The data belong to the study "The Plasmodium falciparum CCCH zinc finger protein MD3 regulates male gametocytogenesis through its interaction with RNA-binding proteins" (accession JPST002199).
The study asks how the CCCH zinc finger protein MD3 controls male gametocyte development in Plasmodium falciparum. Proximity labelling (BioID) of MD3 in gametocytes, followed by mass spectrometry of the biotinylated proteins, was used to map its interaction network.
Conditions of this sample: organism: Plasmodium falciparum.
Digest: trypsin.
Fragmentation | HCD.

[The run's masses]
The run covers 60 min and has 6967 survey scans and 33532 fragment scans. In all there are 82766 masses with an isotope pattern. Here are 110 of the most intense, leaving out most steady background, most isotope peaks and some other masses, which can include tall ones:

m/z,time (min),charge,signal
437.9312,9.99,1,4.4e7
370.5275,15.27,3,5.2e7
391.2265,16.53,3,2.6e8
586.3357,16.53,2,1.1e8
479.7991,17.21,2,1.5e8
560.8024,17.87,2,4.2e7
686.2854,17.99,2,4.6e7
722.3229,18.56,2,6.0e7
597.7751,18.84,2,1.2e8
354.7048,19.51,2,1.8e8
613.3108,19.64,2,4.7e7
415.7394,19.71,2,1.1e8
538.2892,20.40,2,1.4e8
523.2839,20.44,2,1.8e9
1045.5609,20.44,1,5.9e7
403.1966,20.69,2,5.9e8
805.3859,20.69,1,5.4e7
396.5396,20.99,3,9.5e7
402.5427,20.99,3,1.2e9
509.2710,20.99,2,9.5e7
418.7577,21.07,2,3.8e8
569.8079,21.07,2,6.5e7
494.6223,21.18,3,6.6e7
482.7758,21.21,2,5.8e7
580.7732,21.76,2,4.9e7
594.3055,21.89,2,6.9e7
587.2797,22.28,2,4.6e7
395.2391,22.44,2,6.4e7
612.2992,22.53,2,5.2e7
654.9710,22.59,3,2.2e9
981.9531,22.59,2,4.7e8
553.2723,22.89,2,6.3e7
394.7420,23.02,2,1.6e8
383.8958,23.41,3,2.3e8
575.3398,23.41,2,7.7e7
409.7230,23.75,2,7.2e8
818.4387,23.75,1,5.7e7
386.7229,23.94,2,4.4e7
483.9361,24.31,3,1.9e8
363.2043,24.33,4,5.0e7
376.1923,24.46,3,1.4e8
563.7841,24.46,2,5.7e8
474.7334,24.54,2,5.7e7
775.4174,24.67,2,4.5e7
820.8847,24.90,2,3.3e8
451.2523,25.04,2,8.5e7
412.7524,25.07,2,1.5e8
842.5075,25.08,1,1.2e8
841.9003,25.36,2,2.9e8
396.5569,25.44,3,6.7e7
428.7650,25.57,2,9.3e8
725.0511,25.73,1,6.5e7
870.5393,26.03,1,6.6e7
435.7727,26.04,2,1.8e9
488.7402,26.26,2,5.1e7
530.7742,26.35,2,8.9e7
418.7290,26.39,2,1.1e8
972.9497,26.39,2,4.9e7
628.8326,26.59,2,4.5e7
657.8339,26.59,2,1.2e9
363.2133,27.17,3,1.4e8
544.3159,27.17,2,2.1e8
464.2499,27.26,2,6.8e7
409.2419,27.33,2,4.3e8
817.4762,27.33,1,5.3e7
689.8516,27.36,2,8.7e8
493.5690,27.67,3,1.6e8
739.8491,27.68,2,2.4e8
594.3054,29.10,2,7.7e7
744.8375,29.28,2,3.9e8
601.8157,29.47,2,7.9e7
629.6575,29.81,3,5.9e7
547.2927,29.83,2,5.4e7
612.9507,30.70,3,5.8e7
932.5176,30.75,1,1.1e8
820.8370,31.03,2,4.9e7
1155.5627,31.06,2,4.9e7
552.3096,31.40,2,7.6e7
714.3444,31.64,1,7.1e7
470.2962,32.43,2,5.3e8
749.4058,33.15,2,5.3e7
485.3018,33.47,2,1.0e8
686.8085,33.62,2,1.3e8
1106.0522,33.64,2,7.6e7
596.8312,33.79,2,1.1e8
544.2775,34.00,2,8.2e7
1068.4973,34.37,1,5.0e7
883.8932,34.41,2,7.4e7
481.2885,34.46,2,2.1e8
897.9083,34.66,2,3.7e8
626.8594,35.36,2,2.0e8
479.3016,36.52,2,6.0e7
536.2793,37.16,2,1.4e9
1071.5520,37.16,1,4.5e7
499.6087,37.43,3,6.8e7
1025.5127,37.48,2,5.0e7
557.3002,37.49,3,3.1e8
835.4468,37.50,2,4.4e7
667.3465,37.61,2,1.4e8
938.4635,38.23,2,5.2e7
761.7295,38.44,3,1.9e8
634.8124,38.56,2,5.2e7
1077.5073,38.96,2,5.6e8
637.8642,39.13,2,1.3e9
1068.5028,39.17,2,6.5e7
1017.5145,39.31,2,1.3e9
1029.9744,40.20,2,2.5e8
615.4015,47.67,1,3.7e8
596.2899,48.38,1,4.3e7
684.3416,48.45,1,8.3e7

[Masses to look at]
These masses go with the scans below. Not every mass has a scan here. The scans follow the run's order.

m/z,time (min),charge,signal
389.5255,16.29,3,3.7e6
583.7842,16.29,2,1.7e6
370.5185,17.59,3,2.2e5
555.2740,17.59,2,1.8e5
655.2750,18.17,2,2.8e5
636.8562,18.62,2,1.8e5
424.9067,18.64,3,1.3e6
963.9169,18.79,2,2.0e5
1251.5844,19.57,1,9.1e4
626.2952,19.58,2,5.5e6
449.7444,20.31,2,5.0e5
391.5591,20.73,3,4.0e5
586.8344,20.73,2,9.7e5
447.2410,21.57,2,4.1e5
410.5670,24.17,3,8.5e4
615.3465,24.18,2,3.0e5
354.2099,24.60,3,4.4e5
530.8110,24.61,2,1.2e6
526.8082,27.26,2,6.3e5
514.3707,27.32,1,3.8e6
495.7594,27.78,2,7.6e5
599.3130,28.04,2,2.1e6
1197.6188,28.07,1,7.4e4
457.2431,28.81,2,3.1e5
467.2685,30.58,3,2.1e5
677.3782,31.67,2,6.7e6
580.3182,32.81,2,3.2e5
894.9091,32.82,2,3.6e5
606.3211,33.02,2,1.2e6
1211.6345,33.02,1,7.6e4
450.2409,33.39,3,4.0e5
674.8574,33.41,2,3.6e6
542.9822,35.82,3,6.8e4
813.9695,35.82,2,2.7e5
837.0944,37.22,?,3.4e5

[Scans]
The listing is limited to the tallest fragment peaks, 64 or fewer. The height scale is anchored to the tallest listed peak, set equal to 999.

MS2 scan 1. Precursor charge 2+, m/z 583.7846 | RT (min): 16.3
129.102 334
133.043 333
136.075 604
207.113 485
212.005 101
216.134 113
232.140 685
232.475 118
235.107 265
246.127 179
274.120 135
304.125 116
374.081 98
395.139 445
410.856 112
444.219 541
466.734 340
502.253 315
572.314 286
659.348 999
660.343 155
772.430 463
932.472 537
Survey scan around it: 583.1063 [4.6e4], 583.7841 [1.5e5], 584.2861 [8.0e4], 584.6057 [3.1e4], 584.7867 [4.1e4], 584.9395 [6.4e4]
Likeliest peptide: YAC(cam)LSKPDGR (confidence 99%)
Identified fragments:
* 659.348 = y6
* 232.140 = y2
* 136.075 = imm Y
* 444.219 = y4
* 207.113 = a2
* 772.430 = y7
* 395.139 = b3
* 466.734 = y8++
* 133.043 = imm C(cam)
* 502.253 = y9++
* 572.314 = y5
* 235.107 = b2
* 246.127 = C(cam)L-CO internal
* 274.120 = C(cam)L internal
* 216.134 = SK internal

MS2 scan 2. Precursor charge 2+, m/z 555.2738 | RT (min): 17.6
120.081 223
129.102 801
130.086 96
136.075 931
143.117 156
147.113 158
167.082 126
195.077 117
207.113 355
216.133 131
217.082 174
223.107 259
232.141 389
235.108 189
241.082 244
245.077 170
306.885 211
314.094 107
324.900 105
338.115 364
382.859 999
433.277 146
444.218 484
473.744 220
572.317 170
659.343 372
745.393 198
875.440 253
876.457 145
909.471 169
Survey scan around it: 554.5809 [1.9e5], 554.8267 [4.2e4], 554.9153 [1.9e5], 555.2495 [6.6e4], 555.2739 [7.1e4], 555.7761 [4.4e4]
Compared with scan 1, the neutral mass is about 57.02 Da lighter. The peaks in common include that scan's b2, y2, y4, y5 and y6. Moved by the same mass, divided by the ion's charge: scan 1's b3 to 338.115, y9++ to 473.744.
Likeliest peptide: YACLSKPDGR (confidence 99%)
Identified fragments:
* 136.075 = imm Y
* 444.218 = y4
* 232.141 = y2
* 659.343 = y6
* 338.115 = b3
* 207.113 = a2
* 875.440 = y8
* 473.744 = y9++
* 235.108 = b2
* 572.317 = y5
* 216.133 = SK internal

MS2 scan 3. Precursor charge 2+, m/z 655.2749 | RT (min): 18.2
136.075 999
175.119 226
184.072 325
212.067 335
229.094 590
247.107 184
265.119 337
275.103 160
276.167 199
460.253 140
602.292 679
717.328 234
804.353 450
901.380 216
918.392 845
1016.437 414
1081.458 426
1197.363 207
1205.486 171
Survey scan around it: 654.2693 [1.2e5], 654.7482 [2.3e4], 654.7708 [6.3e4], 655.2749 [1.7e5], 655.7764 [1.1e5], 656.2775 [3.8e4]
Likeliest peptide: NNYNSDYYTR (confidence 99%)
Identified fragments:
* 136.075 = imm Y
* 918.392 = y7
* 602.292 = y4
* 229.094 = b2
* 804.353 = y6
* 1081.458 = y8
* 265.119 = YT internal
* 212.067 = b2-NH3
* 175.119 = y1
* 276.167 = y2
* 247.107 = YT-H2O internal

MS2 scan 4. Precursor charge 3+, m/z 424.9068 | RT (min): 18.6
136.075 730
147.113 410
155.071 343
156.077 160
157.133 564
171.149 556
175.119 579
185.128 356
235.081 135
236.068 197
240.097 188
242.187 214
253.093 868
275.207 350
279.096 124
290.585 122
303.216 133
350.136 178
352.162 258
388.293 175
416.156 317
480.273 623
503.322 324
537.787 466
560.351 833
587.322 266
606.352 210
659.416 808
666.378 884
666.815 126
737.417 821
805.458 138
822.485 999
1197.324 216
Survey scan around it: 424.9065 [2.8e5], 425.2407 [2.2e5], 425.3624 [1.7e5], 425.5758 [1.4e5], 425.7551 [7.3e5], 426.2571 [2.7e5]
Likeliest peptide: VVDHYVGSLKR (confidence 99%)
Identified fragments:
* 822.485 = y7
* 253.093 = DH internal
* 560.351 = y5
* 659.416 = y6
* 136.075 = imm Y
* 480.273 = y8++
* 175.119 = y1
* 171.149 = a2
* 537.787 = y9++
* 416.156 = DHY internal
* 587.322 = y10++
* 352.162 = VDH internal
* 242.187 = LK internal
* 805.458 = y7-NH3
* 303.216 = y2

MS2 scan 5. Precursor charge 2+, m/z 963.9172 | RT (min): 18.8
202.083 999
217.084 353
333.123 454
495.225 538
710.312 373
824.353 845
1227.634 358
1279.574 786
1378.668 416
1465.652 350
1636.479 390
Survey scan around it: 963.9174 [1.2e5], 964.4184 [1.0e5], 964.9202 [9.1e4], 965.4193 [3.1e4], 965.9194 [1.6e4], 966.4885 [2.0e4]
Likeliest peptide: SNMESVNNNINNTTC(cam)SK (confidence 90%)
Identified fragments:
* 202.083 = b2
* 824.353 = y7
* 1279.574 = y11
* 495.225 = y4
* 333.123 = b3
* 710.312 = y6
* 217.084 = ES internal
* 1465.652 = y13

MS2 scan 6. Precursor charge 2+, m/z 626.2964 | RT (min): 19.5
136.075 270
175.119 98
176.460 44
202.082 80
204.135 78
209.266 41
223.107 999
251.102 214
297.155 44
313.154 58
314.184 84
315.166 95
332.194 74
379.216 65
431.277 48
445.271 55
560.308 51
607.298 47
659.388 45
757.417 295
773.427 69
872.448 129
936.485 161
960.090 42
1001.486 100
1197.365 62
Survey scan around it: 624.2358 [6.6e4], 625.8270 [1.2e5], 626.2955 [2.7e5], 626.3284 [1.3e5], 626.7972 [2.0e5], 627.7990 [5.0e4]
Likeliest peptide: SYEDPTNIQGK (confidence 99%)
Identified fragments:
* 223.107 = a2
* 757.417 = y7
* 136.075 = imm Y
* 251.102 = b2
* 872.448 = y8
* 1001.486 = y9
* 315.166 = y3-NH3
* 314.184 = y3-H2O
* 204.135 = y2
* 332.194 = y3
* 379.216 = y7++
* 445.271 = y4

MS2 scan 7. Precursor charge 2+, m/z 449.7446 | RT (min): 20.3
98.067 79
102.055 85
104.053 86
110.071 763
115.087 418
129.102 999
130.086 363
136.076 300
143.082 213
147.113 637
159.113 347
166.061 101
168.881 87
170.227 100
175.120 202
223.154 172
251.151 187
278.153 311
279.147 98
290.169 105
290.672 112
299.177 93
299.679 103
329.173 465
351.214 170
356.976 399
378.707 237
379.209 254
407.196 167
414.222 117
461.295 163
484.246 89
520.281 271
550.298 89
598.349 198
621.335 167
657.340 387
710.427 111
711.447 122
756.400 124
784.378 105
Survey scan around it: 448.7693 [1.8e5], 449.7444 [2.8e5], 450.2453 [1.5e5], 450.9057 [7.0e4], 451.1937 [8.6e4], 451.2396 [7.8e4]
Likeliest peptide: AAVHIEMK (confidence 99%)
Identified fragments:
* 129.102 = y1-H2O
* 110.071 = imm H
* 147.113 = y1
* 329.173 = y5++
* 115.087 = a2
* 657.340 = y5
* 130.086 = y1-NH3
* 278.153 = y2
* 520.281 = y4
* 379.209 = b4
* 378.707 = y6++
* 143.082 = b2
* 251.151 = HI internal
* 223.154 = HI-CO internal
* 351.214 = a4
* 621.335 = b6
* 407.196 = y3
* 756.400 = y6
* 414.222 = y7++
* 104.053 = imm M
* 102.055 = imm E

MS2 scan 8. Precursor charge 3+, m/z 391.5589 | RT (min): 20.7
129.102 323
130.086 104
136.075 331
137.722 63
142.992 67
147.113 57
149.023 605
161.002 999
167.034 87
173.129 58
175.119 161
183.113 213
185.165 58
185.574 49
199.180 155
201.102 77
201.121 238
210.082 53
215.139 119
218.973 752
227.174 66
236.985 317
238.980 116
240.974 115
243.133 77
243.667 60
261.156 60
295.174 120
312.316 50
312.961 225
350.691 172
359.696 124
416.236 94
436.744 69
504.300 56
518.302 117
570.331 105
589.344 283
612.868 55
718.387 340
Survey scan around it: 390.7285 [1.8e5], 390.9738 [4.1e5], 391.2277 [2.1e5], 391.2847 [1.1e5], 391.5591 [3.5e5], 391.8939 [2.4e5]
Likeliest peptide: EVLLEANTKR (confidence 99%)
Identified fragments:
* 718.387 = y6
* 589.344 = y5
* 201.121 = a2
* 350.691 = y6-H2O++
* 175.119 = y1
* 359.696 = y6++
* 295.174 = y5++
* 518.302 = y4
* 416.236 = y7++

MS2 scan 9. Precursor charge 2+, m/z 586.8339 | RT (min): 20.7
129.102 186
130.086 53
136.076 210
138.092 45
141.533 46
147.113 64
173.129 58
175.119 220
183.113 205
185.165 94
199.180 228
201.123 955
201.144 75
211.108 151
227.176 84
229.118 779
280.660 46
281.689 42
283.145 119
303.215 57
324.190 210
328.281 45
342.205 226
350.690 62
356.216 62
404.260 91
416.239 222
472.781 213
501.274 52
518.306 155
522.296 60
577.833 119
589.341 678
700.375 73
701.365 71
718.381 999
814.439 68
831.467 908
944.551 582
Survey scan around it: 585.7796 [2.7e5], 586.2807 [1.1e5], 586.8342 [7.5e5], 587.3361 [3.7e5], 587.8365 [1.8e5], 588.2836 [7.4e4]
Same neutral mass as scan 8, at another charge and at about the same time. Recurring here: that scan's y1, y4, y5, y6 and y7++.
Likeliest peptide: EVLLEANTKR (confidence 99%)
Identified fragments:
* 718.381 = y6
* 201.123 = a2
* 831.467 = y7
* 229.118 = b2
* 589.341 = y5
* 944.551 = y8
* 199.180 = LL-CO internal
* 342.205 = b3
* 416.239 = y7++
* 175.119 = y1
* 472.781 = y8++
* 324.190 = b3-H2O
* 518.306 = y4
* 211.108 = b2-H2O
* 577.833 = precursor-H2O++
* 404.260 = y3
* 227.176 = LL internal
* 700.375 = y6-H2O
* 701.365 = y6-NH3
* 814.439 = y7-NH3
* 350.690 = y6-H2O++
* 356.216 = LLE internal
* 303.215 = y2
* 501.274 = y4-NH3

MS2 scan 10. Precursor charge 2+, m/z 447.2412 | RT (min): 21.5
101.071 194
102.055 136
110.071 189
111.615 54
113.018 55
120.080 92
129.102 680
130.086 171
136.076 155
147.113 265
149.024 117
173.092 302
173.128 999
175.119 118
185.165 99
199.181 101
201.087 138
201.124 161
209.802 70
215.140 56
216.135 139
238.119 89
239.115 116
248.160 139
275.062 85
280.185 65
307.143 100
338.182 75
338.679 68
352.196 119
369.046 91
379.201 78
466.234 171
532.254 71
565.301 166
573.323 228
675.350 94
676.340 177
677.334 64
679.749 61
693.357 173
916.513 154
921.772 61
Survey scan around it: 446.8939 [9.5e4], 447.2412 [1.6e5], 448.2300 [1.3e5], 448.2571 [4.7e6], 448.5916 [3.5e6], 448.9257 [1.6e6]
Likeliest peptide: SIQVSMTK (confidence 99%)
Identified fragments:
* 173.128 = a2
* 129.102 = y1-H2O
* 147.113 = y1
* 101.071 = imm Q
* 676.340 = y6-NH3
* 693.357 = y6
* 130.086 = y1-NH3
* 466.234 = y4
* 565.301 = y5
* 201.124 = b2
* 248.160 = y2
* 675.350 = y6-H2O
* 379.201 = y3
* 338.182 = y6-H2O++

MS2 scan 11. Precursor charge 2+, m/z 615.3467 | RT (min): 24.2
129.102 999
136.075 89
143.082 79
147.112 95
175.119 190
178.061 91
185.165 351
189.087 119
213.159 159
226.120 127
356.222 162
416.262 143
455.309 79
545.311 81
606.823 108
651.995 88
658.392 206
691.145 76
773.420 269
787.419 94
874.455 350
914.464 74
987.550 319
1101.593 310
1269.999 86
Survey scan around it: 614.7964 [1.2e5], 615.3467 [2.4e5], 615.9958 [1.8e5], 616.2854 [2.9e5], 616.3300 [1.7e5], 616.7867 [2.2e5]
Likeliest peptide: KNLTDIEIQR (confidence 99%)
Identified fragments:
* 874.455 = y7
* 987.550 = y8
* 1101.593 = y9
* 773.420 = y6
* 658.392 = y5
* 175.119 = y1
* 416.262 = y3
* 226.120 = b2-NH3
* 606.823 = precursor-NH3++
* 545.311 = y4

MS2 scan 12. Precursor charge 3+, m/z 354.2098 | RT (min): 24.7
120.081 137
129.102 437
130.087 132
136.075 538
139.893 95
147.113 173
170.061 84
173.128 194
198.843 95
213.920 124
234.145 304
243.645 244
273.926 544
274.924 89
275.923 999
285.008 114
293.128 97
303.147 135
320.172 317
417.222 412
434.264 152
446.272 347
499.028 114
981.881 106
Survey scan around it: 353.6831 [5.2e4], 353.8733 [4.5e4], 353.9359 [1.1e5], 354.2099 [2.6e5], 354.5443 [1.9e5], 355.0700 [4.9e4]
Likeliest peptide: YRPPLSLSK (confidence 99%)
Identified fragments:
* 136.075 = imm Y
* 129.102 = y1-H2O
* 417.222 = b3
* 320.172 = b2
* 234.145 = y2
* 147.113 = y1
* 434.264 = y4
* 303.147 = b2-NH3
* 130.087 = y1-NH3

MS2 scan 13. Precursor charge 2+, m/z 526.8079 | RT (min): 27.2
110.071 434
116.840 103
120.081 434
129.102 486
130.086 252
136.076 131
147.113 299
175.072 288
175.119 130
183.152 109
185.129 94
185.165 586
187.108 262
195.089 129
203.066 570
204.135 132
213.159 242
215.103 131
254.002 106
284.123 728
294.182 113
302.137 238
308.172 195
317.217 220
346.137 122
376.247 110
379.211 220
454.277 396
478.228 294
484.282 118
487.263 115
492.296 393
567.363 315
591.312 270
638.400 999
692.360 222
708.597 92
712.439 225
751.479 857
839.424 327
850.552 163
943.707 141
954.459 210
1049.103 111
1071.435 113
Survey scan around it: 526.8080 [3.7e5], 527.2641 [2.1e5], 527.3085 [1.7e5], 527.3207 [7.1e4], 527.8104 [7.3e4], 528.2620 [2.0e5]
Likeliest peptide: DSVIAIHGIK (confidence 98%)
Identified fragments:
* 638.400 = y6
* 751.479 = y7
* 284.123 = b3-H2O
* 185.165 = VI-CO internal
* 203.066 = b2
* 129.102 = y1-H2O
* 110.071 = imm H
* 454.277 = y4
* 567.363 = y5
* 147.113 = y1
* 175.072 = a2
* 187.108 = SV internal
* 130.086 = y1-NH3
* 213.159 = VI internal
* 302.137 = b3
* 317.217 = y3
* 379.211 = AIHG internal
* 308.172 = IHG internal
* 850.552 = y8
* 195.089 = HG internal
* 376.247 = y7++
* 185.129 = IA internal

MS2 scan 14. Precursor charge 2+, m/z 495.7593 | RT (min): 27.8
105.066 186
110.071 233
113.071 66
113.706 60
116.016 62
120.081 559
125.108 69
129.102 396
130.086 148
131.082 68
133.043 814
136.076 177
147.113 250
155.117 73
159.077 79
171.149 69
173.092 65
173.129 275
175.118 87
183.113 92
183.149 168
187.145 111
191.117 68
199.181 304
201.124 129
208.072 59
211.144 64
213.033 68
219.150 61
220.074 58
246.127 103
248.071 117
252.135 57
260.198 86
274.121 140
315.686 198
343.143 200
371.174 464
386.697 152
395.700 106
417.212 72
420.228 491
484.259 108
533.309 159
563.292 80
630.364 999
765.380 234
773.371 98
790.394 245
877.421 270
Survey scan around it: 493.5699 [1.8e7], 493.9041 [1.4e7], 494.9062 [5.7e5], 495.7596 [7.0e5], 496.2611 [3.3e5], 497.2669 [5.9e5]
Likeliest peptide: LSC(cam)PIC(cam)LK (confidence 99%)
Identified fragments:
* 630.364 = y5
* 133.043 = imm C(cam)
* 420.228 = y3
* 371.174 = C(cam)PI internal
* 129.102 = y1-H2O
* 173.129 = a2
* 877.421 = y7
* 147.113 = y1
* 790.394 = y6
* 343.143 = b3-H2O
* 315.686 = y5++
* 183.149 = PI-CO internal
* 533.309 = y4
* 130.086 = y1-NH3
* 274.121 = IC(cam) internal
* 201.124 = b2
* 248.071 = SC(cam) internal
* 484.259 = PIC(cam)L internal
* 395.700 = y6++
* 246.127 = IC(cam)-CO internal
* 773.371 = y6-NH3
* 183.113 = b2-H2O
* 260.198 = y2
* 211.144 = PI internal
* 220.074 = SC(cam)-CO internal

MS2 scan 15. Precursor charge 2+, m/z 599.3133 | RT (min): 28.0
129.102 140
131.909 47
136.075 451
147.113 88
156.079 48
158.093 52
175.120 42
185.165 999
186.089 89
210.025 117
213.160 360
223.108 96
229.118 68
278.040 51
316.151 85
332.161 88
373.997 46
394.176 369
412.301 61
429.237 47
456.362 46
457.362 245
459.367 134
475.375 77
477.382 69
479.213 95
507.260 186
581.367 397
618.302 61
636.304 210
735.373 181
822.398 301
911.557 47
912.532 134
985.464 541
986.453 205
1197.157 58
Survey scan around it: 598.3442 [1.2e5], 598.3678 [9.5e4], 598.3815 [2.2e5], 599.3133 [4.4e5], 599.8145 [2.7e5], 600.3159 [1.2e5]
Likeliest peptide: VIYSVEIC(cam)SK (confidence 99%)
Identified fragments:
* 185.165 = a2
* 985.464 = y8
* 136.075 = imm Y
* 394.176 = y3
* 213.160 = b2
* 822.398 = y7
* 636.304 = y5
* 507.260 = y4
* 735.373 = y6
* 129.102 = y1-H2O
* 479.213 = YSVE internal
* 147.113 = y1
* 316.151 = SVE internal
* 229.118 = VE internal
* 429.237 = SVEI internal

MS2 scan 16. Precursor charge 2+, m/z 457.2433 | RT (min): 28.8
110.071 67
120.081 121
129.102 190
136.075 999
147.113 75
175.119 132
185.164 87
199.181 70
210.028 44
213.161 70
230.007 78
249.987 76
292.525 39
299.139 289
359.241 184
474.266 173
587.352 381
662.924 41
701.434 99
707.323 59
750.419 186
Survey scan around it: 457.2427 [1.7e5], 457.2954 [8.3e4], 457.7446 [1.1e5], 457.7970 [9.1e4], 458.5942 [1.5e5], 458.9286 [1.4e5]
Likeliest peptide: YYIDIAR (confidence 99%)
Identified fragments:
* 136.075 = imm Y
* 587.352 = y5
* 299.139 = a2
* 750.419 = y6
* 359.241 = y3
* 474.266 = y4
* 175.119 = y1

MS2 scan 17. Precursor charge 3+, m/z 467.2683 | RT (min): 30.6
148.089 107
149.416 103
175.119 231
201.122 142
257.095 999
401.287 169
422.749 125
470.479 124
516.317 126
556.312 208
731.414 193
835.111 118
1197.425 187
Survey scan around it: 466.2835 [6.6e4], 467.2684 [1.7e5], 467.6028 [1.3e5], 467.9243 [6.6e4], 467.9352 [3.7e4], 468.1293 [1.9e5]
Likeliest peptide: KAVDAAITNDLLR (confidence 90%)
Identified fragments:
* 175.119 = y1
* 556.312 = b6
* 731.414 = y6
* 401.287 = y3
* 516.317 = y4
* 422.749 = y7++

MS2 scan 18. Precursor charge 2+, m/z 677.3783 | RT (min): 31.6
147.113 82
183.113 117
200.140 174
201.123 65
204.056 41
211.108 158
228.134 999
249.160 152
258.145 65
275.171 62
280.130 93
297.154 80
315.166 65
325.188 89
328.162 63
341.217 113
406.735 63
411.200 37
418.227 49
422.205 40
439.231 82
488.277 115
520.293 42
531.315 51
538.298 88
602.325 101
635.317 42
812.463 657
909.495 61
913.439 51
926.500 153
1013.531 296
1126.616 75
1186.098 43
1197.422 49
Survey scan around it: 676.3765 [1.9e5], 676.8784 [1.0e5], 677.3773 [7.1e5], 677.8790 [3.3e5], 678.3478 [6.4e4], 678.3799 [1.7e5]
Likeliest peptide: LNISNPLNNVQK (confidence 99%)
Identified fragments:
* 228.134 = b2
* 812.463 = y7
* 1013.531 = y9
* 200.140 = a2
* 211.108 = b2-NH3
* 926.500 = y8
* 183.113 = IS-H2O internal
* 488.277 = y4
* 341.217 = b3
* 602.325 = y5
* 325.188 = NPL internal
* 538.298 = PLNNV internal
* 147.113 = y1
* 439.231 = NPLN internal
* 297.154 = NIS-H2O internal
* 1126.616 = y10
* 315.166 = NIS internal
* 201.123 = IS internal
* 258.145 = y2-NH3
* 406.735 = y7++
* 328.162 = NNV internal
* 275.171 = y2

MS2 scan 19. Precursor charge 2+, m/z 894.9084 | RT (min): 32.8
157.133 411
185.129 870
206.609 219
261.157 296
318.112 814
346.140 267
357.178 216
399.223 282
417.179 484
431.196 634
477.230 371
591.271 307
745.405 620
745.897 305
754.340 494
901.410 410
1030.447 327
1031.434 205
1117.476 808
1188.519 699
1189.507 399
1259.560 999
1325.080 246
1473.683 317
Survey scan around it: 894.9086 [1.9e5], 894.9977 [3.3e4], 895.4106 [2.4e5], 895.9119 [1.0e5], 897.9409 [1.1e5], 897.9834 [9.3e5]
Likeliest peptide: IAMDVAASEFYNSENK (confidence 99%)
Identified fragments:
* 1259.560 = y11
* 185.129 = b2
* 318.112 = AMD internal
* 1117.476 = y9
* 1188.519 = y10
* 431.196 = b4
* 754.340 = y6
* 417.179 = AMDV internal
* 157.133 = a2
* 901.410 = y7
* 477.230 = y4
* 1030.447 = y8
* 591.271 = y5
* 261.157 = y2
* 357.178 = DVAA internal

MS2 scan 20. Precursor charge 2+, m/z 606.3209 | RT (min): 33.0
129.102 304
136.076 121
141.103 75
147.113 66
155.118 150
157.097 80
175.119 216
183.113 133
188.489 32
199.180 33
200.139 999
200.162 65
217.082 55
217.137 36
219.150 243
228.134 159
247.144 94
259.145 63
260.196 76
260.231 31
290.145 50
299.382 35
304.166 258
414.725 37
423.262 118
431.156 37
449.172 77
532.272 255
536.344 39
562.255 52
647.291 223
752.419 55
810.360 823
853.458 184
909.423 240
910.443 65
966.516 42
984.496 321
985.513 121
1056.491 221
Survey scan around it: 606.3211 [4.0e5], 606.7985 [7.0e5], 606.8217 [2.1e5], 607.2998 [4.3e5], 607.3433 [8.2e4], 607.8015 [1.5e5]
Likeliest peptide: NIMTSEIYLK (confidence 99%)
Identified fragments:
* 200.139 = a2
* 984.496 = y8
* 129.102 = y1-H2O
* 853.458 = y7
* 228.134 = b2
* 136.076 = imm Y
* 423.262 = y3
* 449.172 = MTSE internal
* 260.196 = y2
* 147.113 = y1
* 752.419 = y6
* 536.344 = y4
Probably co-isolated: GVFVYDIEDR, 2+, precursor 606.80. Ions: b2 157.097, y1 175.119, y2 290.145, b3 304.166, y4 532.272, y6 810.360, y8 1056.491

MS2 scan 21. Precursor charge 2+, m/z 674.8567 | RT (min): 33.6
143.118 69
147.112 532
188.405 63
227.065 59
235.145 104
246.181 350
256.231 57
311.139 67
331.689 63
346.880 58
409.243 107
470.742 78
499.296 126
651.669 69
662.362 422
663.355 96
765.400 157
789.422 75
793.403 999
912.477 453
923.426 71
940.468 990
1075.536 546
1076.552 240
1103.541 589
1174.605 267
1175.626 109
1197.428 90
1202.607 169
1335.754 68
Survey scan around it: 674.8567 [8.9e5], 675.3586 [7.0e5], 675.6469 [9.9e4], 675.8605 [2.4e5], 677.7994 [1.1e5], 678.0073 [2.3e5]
Likeliest peptide: RALSAYMFYVK (confidence 99%)
Identified fragments:
* 793.403 = b7
* 940.468 = b8
* 1103.541 = b9
* 1075.536 = a9
* 147.112 = y1
* 912.477 = a8
* 662.362 = b6
* 246.181 = y2
* 1174.605 = y10-H2O
* 1202.607 = b10
* 499.296 = b5
* 409.243 = y3
* 470.742 = b8++
* 923.426 = b8-NH3
* 311.139 = FY internal
* 331.689 = b6++

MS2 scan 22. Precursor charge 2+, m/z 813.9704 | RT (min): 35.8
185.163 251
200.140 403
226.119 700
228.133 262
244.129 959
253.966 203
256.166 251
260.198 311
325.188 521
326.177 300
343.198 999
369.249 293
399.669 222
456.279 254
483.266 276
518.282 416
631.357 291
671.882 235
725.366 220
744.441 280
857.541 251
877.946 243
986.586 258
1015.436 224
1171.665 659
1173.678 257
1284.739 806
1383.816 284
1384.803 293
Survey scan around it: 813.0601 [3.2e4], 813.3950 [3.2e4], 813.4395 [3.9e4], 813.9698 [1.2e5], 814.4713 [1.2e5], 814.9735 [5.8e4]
Likeliest peptide: DKVIGQEIIIEEIK (confidence 99%)
Identified fragments:
* 343.198 = b3
* 244.129 = b2
* 1284.739 = y11
* 226.119 = b2-H2O
* 1171.665 = y10
* 325.188 = b3-H2O
* 518.282 = y4
* 260.198 = y2
* 326.177 = b3-NH3
* 631.357 = y5
* 1383.816 = y12
* 744.441 = y6
* 986.586 = y8
* 456.279 = b4
* 857.541 = y7

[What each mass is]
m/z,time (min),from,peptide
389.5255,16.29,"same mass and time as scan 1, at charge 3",YAC(cam)LSKPDGR
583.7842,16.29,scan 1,YAC(cam)LSKPDGR
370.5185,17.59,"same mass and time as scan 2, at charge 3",YACLSKPDGR
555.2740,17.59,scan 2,YACLSKPDGR
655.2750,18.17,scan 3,NNYNSDYYTR
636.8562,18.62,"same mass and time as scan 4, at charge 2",VVDHYVGSLKR
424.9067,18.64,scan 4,VVDHYVGSLKR
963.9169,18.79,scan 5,SNMESVNNNINNTTC(cam)SK
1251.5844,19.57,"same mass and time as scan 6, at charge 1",SYEDPTNIQGK
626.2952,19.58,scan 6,SYEDPTNIQGK
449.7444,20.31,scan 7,AAVHIEMK
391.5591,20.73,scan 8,EVLLEANTKR
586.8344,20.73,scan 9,EVLLEANTKR
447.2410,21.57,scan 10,SIQVSMTK
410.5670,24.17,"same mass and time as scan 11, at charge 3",KNLTDIEIQR
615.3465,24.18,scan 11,KNLTDIEIQR
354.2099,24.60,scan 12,YRPPLSLSK
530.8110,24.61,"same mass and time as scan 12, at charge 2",YRPPLSLSK
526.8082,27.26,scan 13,DSVIAIHGIK
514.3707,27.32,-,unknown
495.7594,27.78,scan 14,LSC(cam)PIC(cam)LK
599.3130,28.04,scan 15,VIYSVEIC(cam)SK
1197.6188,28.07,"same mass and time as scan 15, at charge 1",VIYSVEIC(cam)SK
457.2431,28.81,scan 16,YYIDIAR
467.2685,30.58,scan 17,KAVDAAITNDLLR
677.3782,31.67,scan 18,LNISNPLNNVQK
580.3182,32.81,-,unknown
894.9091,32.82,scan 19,IAMDVAASEFYNSENK
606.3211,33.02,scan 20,NIMTSEIYLK
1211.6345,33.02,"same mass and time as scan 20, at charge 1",NIMTSEIYLK
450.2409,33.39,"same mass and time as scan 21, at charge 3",RALSAYMFYVK
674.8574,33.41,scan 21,RALSAYMFYVK
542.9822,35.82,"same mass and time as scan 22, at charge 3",DKVIGQEIIIEEIK
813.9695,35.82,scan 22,DKVIGQEIIIEEIK
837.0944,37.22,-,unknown